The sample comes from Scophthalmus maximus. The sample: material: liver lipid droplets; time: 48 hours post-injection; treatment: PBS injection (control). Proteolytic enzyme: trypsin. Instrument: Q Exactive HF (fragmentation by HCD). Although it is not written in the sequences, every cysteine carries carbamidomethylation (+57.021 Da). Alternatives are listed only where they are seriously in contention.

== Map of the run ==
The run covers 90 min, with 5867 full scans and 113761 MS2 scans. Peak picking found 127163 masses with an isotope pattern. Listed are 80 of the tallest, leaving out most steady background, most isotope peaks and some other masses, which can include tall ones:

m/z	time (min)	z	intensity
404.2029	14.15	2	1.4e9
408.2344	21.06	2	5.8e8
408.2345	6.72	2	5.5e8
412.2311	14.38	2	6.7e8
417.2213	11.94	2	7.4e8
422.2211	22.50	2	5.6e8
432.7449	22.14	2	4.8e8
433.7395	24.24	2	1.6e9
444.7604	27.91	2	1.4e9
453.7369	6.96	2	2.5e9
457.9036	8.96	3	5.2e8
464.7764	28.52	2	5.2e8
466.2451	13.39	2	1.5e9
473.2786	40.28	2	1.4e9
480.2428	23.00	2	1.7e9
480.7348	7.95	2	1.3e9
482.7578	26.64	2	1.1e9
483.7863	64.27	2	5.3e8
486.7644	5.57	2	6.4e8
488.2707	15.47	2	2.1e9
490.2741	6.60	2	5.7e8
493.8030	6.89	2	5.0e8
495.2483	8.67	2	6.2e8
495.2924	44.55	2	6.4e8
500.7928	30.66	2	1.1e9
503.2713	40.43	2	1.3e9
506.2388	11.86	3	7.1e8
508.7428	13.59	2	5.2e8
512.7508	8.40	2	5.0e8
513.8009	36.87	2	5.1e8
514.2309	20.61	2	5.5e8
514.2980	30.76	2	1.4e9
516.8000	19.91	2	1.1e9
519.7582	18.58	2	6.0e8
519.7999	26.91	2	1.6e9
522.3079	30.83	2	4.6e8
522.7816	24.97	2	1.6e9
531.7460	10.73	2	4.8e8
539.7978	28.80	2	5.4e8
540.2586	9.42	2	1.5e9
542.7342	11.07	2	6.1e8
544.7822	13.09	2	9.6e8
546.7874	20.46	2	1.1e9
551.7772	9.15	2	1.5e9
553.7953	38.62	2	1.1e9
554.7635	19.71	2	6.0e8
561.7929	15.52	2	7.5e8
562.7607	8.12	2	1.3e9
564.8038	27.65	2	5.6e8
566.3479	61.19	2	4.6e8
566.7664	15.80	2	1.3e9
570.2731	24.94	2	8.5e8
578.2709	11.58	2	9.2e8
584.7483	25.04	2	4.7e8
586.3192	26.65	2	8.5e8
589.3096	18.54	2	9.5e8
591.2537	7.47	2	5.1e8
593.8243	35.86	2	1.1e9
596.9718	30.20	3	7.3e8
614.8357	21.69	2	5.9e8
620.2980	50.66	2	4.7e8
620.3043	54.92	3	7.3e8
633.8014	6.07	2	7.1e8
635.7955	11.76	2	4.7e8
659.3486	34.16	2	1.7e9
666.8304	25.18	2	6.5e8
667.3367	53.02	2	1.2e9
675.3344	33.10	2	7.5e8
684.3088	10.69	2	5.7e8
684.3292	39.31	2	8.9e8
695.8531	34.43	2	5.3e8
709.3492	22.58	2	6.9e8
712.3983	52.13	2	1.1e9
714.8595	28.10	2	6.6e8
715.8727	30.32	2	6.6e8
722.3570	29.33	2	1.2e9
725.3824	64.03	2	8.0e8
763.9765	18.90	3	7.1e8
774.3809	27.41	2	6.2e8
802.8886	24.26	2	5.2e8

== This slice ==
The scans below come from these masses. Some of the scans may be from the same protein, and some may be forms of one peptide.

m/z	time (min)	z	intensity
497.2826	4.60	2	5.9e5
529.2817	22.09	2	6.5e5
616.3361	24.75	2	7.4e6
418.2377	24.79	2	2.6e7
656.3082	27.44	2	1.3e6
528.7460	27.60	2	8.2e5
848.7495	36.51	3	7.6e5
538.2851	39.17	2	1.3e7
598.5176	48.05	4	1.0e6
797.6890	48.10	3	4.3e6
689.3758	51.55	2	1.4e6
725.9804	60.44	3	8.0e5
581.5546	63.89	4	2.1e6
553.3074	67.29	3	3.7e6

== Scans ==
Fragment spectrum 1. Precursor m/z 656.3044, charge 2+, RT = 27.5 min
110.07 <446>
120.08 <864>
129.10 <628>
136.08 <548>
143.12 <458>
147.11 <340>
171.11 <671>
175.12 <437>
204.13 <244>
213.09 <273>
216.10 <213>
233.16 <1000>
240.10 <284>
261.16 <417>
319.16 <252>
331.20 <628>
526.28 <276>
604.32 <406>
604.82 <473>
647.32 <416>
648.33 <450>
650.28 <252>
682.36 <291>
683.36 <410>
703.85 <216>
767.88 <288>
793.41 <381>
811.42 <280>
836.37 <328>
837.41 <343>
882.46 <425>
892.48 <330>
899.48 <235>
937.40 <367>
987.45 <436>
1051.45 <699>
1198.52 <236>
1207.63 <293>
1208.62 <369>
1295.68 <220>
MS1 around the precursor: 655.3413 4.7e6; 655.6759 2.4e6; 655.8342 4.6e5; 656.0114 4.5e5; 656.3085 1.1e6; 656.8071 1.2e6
Proposed peptide: IFNTWM(ox)GDPSK
ID confidence: 0.99
Source protein: 4-aminobutyrate aminotransferase, mitochondrial (abat, A0A8D3D0W6)
Fragment annotation: 120.08 (Imm-F); 129.10 (y(1)-H2O); 147.11 (y(1)); 233.16 (a(2)); 261.16 (b(2)); 331.20 (y(3)); 650.28 (y(6)); 836.37 (y(7)); 937.40 (y(8)); 987.45 (y(9)-CH4SO); 1051.45 (y(9)); 1198.52 (y(10))

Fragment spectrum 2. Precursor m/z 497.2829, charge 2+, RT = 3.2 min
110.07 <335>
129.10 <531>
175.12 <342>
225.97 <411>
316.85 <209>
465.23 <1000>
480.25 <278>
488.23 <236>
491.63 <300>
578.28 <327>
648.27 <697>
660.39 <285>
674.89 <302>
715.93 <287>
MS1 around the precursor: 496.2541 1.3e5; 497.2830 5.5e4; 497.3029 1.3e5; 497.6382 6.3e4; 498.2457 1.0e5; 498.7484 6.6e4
Proposed peptide: no confident match

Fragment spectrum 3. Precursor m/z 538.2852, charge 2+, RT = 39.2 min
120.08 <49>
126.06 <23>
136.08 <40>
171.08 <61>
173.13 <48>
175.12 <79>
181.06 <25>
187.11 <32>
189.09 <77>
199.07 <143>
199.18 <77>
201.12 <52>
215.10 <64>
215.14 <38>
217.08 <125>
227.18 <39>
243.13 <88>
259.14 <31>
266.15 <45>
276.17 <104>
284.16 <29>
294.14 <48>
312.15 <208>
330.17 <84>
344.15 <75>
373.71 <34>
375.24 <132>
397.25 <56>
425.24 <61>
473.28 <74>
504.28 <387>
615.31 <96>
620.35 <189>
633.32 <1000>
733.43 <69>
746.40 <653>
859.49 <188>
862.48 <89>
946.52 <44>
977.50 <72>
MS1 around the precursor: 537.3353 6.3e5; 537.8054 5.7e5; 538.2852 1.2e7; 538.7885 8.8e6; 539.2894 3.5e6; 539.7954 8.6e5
Proposed peptide: ESLLEEVTR
ID confidence: 0.99
Source protein: 4-aminobutyrate aminotransferase, mitochondrial (abat, A0A8D3D0W6)
Fragment annotation: 173.13 (SL-CO internal); 175.12 (y(1)); 189.09 (a(2)); 199.07 (b(2)-H2O); 199.18 (LL-CO internal); 201.12 (SL internal); 215.14 (LE-CO internal); 217.08 (b(2)); 227.18 (LL internal); 243.13 (LE internal); 259.14 (y(2)-NH3); 276.17 (y(2)); 312.15 (b(3)-H2O); 330.17 (b(3)); 373.71 (y(6)++); 375.24 (y(3)); 425.24 (b(4)-H2O); 504.28 (y(4)); 615.31 (y(5)-H2O); 633.32 (y(5)); 746.40 (y(6)); 859.49 (y(7)); 946.52 (y(8))
Probably mixed in: VDEIFGQLR (2+), giving 215.10 (b(2)); 344.15 (b(3)); 473.28 (y(4)); 620.35 (y(5)); 733.43 (y(6)); 862.48 (y(7)); 977.50 (y(8))

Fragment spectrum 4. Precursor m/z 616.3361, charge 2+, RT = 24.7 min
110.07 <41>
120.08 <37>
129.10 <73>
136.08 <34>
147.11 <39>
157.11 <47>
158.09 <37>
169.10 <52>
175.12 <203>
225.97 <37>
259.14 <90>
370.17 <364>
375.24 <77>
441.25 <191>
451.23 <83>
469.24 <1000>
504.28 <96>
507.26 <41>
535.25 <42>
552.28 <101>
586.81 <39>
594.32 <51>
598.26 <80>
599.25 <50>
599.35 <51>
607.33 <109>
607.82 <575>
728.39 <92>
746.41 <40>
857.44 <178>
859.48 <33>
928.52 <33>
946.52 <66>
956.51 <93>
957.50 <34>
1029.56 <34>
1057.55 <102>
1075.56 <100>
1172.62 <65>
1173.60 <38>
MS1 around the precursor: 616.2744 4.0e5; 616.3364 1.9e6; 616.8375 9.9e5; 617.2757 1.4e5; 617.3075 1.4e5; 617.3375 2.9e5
Compared with scan 3, the neutral mass is about 156.10 Da heavier. Shared peaks include scan 3's y(1), y(3), y(4), y(6), y(7) and y(8).
Proposed peptide: RESLLEEVTR
ID confidence: 0.99
Source protein: 4-aminobutyrate aminotransferase, mitochondrial (abat, A0A8D3D0W6)
Fragment annotation: 157.11 (y(1)-H2O); 158.09 (y(1)-NH3); 175.12 (y(1)); 259.14 (y(2)-NH3); 375.24 (y(3)); 469.24 (b(4)-NH3); 504.28 (y(4)); 599.35 (b(5)); 607.33 (prec-H2O++); 607.82 (prec-NH3++); 728.39 (b(6)); 746.41 (y(6)); 857.44 (b(7)); 859.48 (y(7)); 928.52 (y(8)-H2O); 946.52 (y(8)); 956.51 (b(8)); 1029.56 (a(9)); 1057.55 (b(9)); 1075.56 (y(9))

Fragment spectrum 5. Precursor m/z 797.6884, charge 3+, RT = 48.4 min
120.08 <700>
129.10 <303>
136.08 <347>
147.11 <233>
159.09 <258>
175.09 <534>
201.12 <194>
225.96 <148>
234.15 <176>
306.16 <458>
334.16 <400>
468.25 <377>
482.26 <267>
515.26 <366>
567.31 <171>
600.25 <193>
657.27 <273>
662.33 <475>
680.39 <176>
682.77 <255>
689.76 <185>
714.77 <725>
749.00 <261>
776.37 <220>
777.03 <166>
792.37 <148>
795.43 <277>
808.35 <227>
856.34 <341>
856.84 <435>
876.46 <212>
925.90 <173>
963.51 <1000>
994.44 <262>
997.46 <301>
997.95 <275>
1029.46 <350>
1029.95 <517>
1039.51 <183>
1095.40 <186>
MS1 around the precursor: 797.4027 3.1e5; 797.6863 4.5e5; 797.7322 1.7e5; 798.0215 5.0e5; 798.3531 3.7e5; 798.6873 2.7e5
Proposed peptide: FWAHEHWGM(ox)DDPADIVSFSK
ID confidence: 0.99
Source protein: 4-aminobutyrate aminotransferase, mitochondrial (abat, A0A8D3D0W6)
Fragment annotation: 120.08 (Imm-F); 129.10 (y(1)-H2O); 147.11 (y(1)); 159.09 (Imm-W); 234.15 (y(2)); 306.16 (a(2)); 334.16 (b(2)); 468.25 (y(4)); 482.26 (y(9)++); 567.31 (y(5)); 657.27 (b(10)++); 680.39 (y(6)); 714.77 (b(11)++); 795.43 (y(7)); 808.35 (b(6)); 856.34 (b(14)++); 856.84 (b(14)++ M+1); 963.51 (y(9)); 994.44 (b(7)); 997.46 (y(18)-CH4SO++); 1029.46 (y(18)++)

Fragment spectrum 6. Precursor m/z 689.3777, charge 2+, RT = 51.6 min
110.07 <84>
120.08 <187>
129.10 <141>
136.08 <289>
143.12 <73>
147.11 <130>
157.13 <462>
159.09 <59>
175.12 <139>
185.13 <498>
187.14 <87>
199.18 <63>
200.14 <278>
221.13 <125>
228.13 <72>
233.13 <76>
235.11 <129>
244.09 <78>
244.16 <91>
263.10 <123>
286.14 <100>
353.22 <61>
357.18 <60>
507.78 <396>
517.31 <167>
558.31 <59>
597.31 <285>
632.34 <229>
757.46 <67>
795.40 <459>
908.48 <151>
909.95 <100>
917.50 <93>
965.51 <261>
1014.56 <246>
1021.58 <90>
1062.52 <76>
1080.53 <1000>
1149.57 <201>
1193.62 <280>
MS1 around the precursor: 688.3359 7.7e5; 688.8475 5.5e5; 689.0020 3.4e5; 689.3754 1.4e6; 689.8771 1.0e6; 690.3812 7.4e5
Proposed peptide: ALLN(deam)GLYDLQTR
ID confidence: 0.90
Source protein: 4-aminobutyrate aminotransferase, mitochondrial (abat, A0A8D3D0W6)
Fragment annotation: 136.08 (Imm-Y); 157.13 (a(2)); 175.12 (y(1)); 185.13 (b(2)); 286.14 (LN(deam)G internal); 357.18 (DLQ internal); 517.31 (y(4)); 597.31 (y(10)++); 632.34 (y(5)); 795.40 (y(6)); 908.48 (y(7)); 965.51 (y(8)); 1062.52 (y(9)-H2O); 1080.53 (y(9)); 1193.62 (y(10))

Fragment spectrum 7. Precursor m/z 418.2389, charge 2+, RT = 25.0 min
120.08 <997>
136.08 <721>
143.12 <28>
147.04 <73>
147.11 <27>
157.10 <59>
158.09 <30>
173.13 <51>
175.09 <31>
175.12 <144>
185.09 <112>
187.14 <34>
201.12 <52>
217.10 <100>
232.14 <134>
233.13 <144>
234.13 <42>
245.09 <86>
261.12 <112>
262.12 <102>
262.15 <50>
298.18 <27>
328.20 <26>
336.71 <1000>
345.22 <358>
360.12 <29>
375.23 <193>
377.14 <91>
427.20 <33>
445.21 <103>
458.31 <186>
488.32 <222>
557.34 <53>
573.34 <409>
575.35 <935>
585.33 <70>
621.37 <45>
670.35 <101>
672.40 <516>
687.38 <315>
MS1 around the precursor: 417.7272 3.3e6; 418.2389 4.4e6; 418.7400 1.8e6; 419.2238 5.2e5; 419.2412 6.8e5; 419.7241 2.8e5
Proposed peptide: YPSILSR
ID confidence: 0.99
Source protein: 4-aminobutyrate aminotransferase, mitochondrial (abat, A0A8D3D0W6)
Fragment annotation: 136.08 (Imm-Y); 157.10 (PS-CO internal); 158.09 (y(1)-NH3); 173.13 (SI-CO internal); 175.12 (y(1)); 185.09 (PS internal); 201.12 (SI internal); 233.13 (a(2)); 261.12 (b(2)); 262.15 (y(2)); 298.18 (PSI internal); 336.71 (y(6)++); 375.23 (y(3)); 488.32 (y(4)); 557.34 (y(5)-H2O); 575.35 (y(5)); 672.40 (y(6))

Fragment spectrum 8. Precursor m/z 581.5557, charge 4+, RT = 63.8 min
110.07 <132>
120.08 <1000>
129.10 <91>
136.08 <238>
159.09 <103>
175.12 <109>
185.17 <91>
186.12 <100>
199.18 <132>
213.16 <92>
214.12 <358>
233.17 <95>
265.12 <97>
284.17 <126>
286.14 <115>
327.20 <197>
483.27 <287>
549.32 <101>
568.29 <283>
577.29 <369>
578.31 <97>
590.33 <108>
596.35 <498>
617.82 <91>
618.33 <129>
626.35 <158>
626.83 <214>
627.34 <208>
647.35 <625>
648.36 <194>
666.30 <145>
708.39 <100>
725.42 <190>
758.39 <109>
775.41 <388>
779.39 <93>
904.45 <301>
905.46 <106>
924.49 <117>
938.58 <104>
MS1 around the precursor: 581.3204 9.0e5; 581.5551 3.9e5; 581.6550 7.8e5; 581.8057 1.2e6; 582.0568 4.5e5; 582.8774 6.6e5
Proposed peptide: EYHVHIFLNVFNDVLAQHK
ID confidence: 0.90
Source protein: 4-aminobutyrate aminotransferase, mitochondrial (abat, A0A8D3D0W6)
Fragment annotation: 110.07 (Imm-H); 120.08 (Imm-F); 129.10 (y(1)-H2O); 136.08 (Imm-Y); 185.17 (VL-CO internal); 186.12 (NV-CO internal); 213.16 (VL internal); 214.12 (NV internal); 265.12 (a(2)); 284.17 (y(2)); 327.20 (LNV internal); 483.27 (y(4)); 568.29 (b(9)-H2O++); 577.29 (b(9)++); 596.35 (y(5)); 617.82 (b(10)-H2O++); 618.33 (b(10)-H2O++ M+1); 626.83 (b(10)++); 666.30 (b(5)); 779.39 (b(6)); 924.49 (y(8))

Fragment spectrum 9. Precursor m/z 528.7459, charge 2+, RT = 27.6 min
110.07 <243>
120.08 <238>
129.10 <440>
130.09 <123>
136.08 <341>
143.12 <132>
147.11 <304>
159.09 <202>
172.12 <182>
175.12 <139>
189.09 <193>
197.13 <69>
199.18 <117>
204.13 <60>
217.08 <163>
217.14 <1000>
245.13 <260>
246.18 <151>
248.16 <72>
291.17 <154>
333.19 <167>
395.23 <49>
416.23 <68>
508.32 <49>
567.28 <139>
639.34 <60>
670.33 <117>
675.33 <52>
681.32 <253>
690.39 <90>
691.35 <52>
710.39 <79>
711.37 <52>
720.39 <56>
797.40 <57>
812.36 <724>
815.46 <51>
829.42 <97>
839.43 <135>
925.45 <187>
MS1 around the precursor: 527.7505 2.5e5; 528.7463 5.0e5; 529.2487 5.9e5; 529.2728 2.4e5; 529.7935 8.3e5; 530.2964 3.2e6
Proposed peptide: MIMNFESGK
ID confidence: 0.99
Source protein: Probable ATP-dependent RNA helicase DDX23 (F2P81_011101, A0A6A4SSW3)
Fragment annotation: 120.08 (Imm-F); 129.10 (y(1)-H2O); 130.09 (y(1)-NH3); 147.11 (y(1)); 189.09 (ES-CO internal); 204.13 (y(2)); 217.08 (ES internal); 217.14 (a(2)); 245.13 (b(2)); 291.17 (y(3)); 567.28 (y(5)); 681.32 (y(6)); 812.36 (y(7)); 925.45 (y(8))

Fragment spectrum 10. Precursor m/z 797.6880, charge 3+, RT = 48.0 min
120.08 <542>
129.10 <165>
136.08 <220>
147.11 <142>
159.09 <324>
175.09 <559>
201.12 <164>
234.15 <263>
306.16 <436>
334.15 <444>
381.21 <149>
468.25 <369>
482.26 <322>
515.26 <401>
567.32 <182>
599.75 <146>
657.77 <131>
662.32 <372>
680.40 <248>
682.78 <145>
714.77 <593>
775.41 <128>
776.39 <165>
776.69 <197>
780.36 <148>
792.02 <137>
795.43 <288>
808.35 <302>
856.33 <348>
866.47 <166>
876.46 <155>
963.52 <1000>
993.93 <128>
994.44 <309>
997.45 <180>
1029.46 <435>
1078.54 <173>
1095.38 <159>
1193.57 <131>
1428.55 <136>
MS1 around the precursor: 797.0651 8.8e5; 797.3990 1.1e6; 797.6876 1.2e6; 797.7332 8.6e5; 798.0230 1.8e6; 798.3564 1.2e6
The same precursor as scan 5 and at about the same time. The peaks in common include that scan's y(2), y(4), y(5), y(6), y(7), y(9), y(9)++ and y(18)++.
Proposed peptide: FWAHEHWGM(ox)DDPADIVSFSK
ID confidence: 0.99
Source protein: 4-aminobutyrate aminotransferase, mitochondrial (abat, A0A8D3D0W6)
Fragment annotation: 120.08 (Imm-F); 129.10 (y(1)-H2O); 147.11 (y(1)); 159.09 (Imm-W); 234.15 (y(2)); 306.16 (a(2)); 334.15 (b(2)); 381.21 (y(3)); 468.25 (y(4)); 482.26 (y(9)++); 567.32 (y(5)); 599.75 (b(9)++); 680.40 (y(6)); 714.77 (b(11)++); 780.36 (a(6)); 792.02 (prec-NH3+++); 795.43 (y(7)); 808.35 (b(6)); 856.33 (b(14)++); 866.47 (y(8)); 963.52 (y(9)); 993.93 (y(17)++); 994.44 (b(7)); 1029.46 (y(18)++); 1078.54 (y(10)); 1193.57 (y(11)); 1428.55 (b(11))
Probably mixed in: EVQTINSHAVNGVYTIFPAGDR (3+), giving 515.26 (y(5)); 662.32 (y(6)); 775.41 (y(7)); 876.46 (y(8))

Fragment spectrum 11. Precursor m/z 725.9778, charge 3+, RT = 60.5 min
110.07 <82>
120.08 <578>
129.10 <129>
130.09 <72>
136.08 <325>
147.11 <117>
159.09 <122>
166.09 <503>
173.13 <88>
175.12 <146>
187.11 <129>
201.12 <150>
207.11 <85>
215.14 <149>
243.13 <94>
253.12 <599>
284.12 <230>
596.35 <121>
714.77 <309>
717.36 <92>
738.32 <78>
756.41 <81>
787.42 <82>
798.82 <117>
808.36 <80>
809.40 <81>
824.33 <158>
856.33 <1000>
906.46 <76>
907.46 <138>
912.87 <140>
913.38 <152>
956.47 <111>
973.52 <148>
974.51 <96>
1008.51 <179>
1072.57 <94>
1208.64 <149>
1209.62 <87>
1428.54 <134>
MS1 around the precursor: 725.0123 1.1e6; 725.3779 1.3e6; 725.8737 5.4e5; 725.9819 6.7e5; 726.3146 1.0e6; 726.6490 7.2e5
Relative to scan 10, this peptide measures about 215.13 Da lighter. Shared peaks include scan 10's b(6), b(11), b(11)++ and b(14)++. Shifted by that mass: scan 10's y(3) to 166.09 (y(1) here), y(4) to 253.12 (y(2) here).
Proposed peptide: FWAHEHWGM(ox)DDPADIVSF
ID confidence: 0.85
Runners-up: something unlisted, probability 0.15
Source protein: 4-aminobutyrate aminotransferase, mitochondrial (abat, A0A8D3D0W6)
Fragment annotation: 110.07 (Imm-H); 120.08 (Imm-F); 159.09 (Imm-W); 166.09 (y(1)); 187.11 (VS internal); 253.12 (y(2)); 284.12 (DPA internal); 714.77 (b(11)++); 798.82 (b(13)++); 808.36 (b(6)); 856.33 (b(14)++); 912.87 (b(15)++); 1428.54 (b(11))

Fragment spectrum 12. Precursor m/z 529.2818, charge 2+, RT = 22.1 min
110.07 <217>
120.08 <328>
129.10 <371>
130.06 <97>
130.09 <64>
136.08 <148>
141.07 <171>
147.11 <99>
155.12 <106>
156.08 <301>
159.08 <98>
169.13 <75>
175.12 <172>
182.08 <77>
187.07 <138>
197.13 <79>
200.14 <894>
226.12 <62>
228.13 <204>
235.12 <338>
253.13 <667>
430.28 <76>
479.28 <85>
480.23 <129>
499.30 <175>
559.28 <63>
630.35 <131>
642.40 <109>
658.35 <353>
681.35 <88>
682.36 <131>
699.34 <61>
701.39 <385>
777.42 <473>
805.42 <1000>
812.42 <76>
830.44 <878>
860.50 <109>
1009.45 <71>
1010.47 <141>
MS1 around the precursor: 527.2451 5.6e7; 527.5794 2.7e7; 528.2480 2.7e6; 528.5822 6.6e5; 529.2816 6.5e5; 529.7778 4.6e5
Proposed peptide: NLEAEAAALR
ID confidence: 0.90
Source protein: IF rod domain-containing protein (F2P81_013867, A0A6A4SRZ9)
Fragment annotation: 175.12 (y(1)); 200.14 (a(2)); 228.13 (b(2)); 430.28 (y(4)); 701.39 (y(7)); 812.42 (y(8)-H2O); 830.44 (y(8))

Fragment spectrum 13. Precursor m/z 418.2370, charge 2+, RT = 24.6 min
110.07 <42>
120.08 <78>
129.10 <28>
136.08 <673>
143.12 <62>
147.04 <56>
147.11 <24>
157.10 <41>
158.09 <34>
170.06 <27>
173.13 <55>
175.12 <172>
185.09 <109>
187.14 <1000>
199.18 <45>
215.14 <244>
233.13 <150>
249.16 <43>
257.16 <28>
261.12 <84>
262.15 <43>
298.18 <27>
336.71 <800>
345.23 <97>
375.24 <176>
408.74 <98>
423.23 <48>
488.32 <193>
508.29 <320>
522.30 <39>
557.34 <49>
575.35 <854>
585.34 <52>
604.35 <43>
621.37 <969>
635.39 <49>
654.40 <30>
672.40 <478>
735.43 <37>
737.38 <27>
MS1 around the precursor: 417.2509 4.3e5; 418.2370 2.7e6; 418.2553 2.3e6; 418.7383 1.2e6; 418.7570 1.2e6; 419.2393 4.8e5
The same precursor as scan 7 and at about the same time. The peaks in common include scan 7's b(2), y(1), y(2), y(3), y(4), y(5), y(6) and y(6)++.
Proposed peptide: YPSILSR
ID confidence: 0.99
Source protein: 4-aminobutyrate aminotransferase, mitochondrial (abat, A0A8D3D0W6)
Fragment annotation: 136.08 (Imm-Y); 157.10 (PS-CO internal); 158.09 (y(1)-NH3); 175.12 (y(1)); 185.09 (PS internal); 233.13 (a(2)); 261.12 (b(2)); 262.15 (y(2)); 298.18 (PSI internal); 336.71 (y(6)++); 375.24 (y(3)); 488.32 (y(4)); 557.34 (y(5)-H2O); 575.35 (y(5)); 654.40 (y(6)-H2O); 672.40 (y(6))

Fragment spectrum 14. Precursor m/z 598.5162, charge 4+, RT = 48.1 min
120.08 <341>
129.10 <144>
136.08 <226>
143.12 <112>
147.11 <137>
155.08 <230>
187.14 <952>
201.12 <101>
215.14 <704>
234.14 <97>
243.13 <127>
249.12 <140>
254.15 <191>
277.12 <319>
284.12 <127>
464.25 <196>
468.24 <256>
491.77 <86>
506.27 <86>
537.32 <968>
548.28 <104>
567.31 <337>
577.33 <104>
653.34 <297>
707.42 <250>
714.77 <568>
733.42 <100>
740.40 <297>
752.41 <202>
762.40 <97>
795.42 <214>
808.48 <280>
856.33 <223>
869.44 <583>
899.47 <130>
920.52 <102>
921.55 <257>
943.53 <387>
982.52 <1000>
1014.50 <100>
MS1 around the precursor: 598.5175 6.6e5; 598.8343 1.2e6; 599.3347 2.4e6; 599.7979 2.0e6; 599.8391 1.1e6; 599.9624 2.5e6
Same neutral mass as scan 10, at another charge and at about the same time. The peaks in common include that scan's b(11)++, b(14)++, y(1), y(2), y(4), y(5) and y(7).
Proposed peptide: FWAHEHWGM(ox)DDPADIVSFSK
ID confidence: 0.90
Source protein: 4-aminobutyrate aminotransferase, mitochondrial (abat, A0A8D3D0W6)
Fragment annotation: 120.08 (Imm-F); 129.10 (y(1)-H2O); 147.11 (y(1)); 234.14 (y(2)); 468.24 (y(4)); 567.31 (y(5)); 714.77 (b(11)++); 795.42 (y(7)); 856.33 (b(14)++)

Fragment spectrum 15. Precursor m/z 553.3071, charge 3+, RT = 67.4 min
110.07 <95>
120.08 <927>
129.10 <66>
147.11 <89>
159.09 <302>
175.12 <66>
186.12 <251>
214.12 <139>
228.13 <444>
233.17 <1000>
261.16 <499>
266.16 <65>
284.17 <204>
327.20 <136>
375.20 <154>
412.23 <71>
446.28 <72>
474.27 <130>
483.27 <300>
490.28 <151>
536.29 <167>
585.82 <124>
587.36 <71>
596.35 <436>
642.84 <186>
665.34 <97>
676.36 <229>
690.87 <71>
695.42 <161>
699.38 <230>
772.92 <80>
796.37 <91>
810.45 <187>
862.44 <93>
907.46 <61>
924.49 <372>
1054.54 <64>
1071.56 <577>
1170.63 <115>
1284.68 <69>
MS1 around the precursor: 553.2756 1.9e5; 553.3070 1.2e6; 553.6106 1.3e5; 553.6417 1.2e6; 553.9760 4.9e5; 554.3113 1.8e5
Relative to scan 8, the neutral mass is about 665.29 Da lighter. The peaks in common include scan 8's y(2), y(4), y(5) and y(8).
Proposed peptide: IFLNVFNDVLAQHK
ID confidence: 0.99
Source protein: 4-aminobutyrate aminotransferase, mitochondrial (abat, A0A8D3D0W6)
Fragment annotation: 110.07 (Imm-H); 120.08 (Imm-F); 129.10 (y(1)-H2O); 147.11 (y(1)); 186.12 (NV-CO internal); 214.12 (NV internal); 228.13 (LN internal); 233.17 (a(2)); 261.16 (b(2)); 266.16 (y(2)-H2O); 284.17 (y(2)); 327.20 (LNV internal); 375.20 (FLN internal); 412.23 (y(3)); 474.27 (FLNV internal); 483.27 (y(4)); 536.29 (y(9)++); 585.82 (y(10)++); 587.36 (b(5)); 596.35 (y(5)); 642.84 (y(11)++); 690.87 (y(12)-NH3++); 695.42 (y(6)); 699.38 (y(12)++); 772.92 (y(13)++); 810.45 (y(7)); 907.46 (y(8)-NH3); 924.49 (y(8)); 1071.56 (y(9)); 1170.63 (y(10)); 1284.68 (y(11))

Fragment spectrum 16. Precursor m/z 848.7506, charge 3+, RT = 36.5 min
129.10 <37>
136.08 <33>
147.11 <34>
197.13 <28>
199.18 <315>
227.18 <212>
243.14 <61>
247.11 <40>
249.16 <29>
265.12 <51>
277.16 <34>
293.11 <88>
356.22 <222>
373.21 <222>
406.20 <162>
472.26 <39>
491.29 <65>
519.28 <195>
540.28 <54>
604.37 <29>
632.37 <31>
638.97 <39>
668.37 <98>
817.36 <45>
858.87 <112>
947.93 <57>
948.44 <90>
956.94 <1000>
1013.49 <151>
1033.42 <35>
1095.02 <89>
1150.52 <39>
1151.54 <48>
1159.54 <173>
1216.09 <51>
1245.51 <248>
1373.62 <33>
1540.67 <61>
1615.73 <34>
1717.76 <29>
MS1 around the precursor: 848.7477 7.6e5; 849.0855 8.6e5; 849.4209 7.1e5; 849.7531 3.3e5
Proposed peptide: ILEYIPVTNQKPDTDEAEDPEK
ID confidence: 0.99
Source protein: Probable ATP-dependent RNA helicase DDX23 (F2P81_011101, A0A6A4SSW3)
Fragment annotation: 129.10 (y(1)-H2O); 136.08 (Imm-Y); 147.11 (y(1)); 197.13 (PV internal); 199.18 (a(2)); 227.18 (b(2)); 243.14 (LE internal); 249.16 (YI-CO internal); 265.12 (EY-CO internal); 277.16 (YI internal); 293.11 (EY internal); 356.22 (b(3)); 373.21 (y(3)); 406.20 (LEY internal); 491.29 (a(4)); 519.28 (b(4)); 540.28 (PVTNQ internal); 604.37 (a(5)); 632.37 (b(5)); 668.37 (PVTNQK internal); 817.36 (y(7)); 858.87 (y(15)++); 947.93 (y(17)-H2O++); 948.44 (y(17)-NH3++); 956.94 (y(17)++); 1013.49 (y(18)++); 1033.42 (y(9)); 1095.02 (y(19)++); 1150.52 (y(20)-H2O++); 1159.54 (y(20)++); 1216.09 (y(21)++); 1245.51 (y(11)); 1373.62 (y(12)); 1615.73 (y(14))

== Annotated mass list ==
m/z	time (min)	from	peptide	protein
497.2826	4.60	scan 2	unassigned	-
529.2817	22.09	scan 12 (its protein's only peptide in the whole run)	NLEAEAAALR	IF rod domain-containing protein (A0A6A4SRZ9) (rests on one peptide)
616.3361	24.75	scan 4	RESLLEEVTR	abat
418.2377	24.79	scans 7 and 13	YPSILSR	abat
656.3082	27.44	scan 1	IFNTWM(ox)GDPSK	abat
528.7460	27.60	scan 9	MIMNFESGK	Probable ATP-dependent RNA helicase DDX23 (A0A6A4SSW3)
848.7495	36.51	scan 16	ILEYIPVTNQKPDTDEAEDPEK	Probable ATP-dependent RNA helicase DDX23 (A0A6A4SSW3)
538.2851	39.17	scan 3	ESLLEEVTR	abat
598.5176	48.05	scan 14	FWAHEHWGM(ox)DDPADIVSFSK	abat
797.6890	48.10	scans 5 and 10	FWAHEHWGM(ox)DDPADIVSFSK	abat
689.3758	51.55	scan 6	ALLN(deam)GLYDLQTR	abat
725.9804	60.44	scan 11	FWAHEHWGM(ox)DDPADIVSF	abat
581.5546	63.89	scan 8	EYHVHIFLNVFNDVLAQHK	abat
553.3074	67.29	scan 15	IFLNVFNDVLAQHK	abat

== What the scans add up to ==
- Scans 1, 3, 4, 5, 6, 7, 8, 10, 11, 13, 14 and 15: 9 peptides of 4-aminobutyrate aminotransferase, mitochondrial (abat, A0A8D3D0W6). These scans cover residues 402-421, 442-452, 465-474, 478-496 and 546-564 of its 564 residues.
- Scans 9 and 16: 2 peptides of Probable ATP-dependent RNA helicase DDX23 (F2P81_011101, A0A6A4SSW3). These scans cover residues 583-613 of its 837 residues.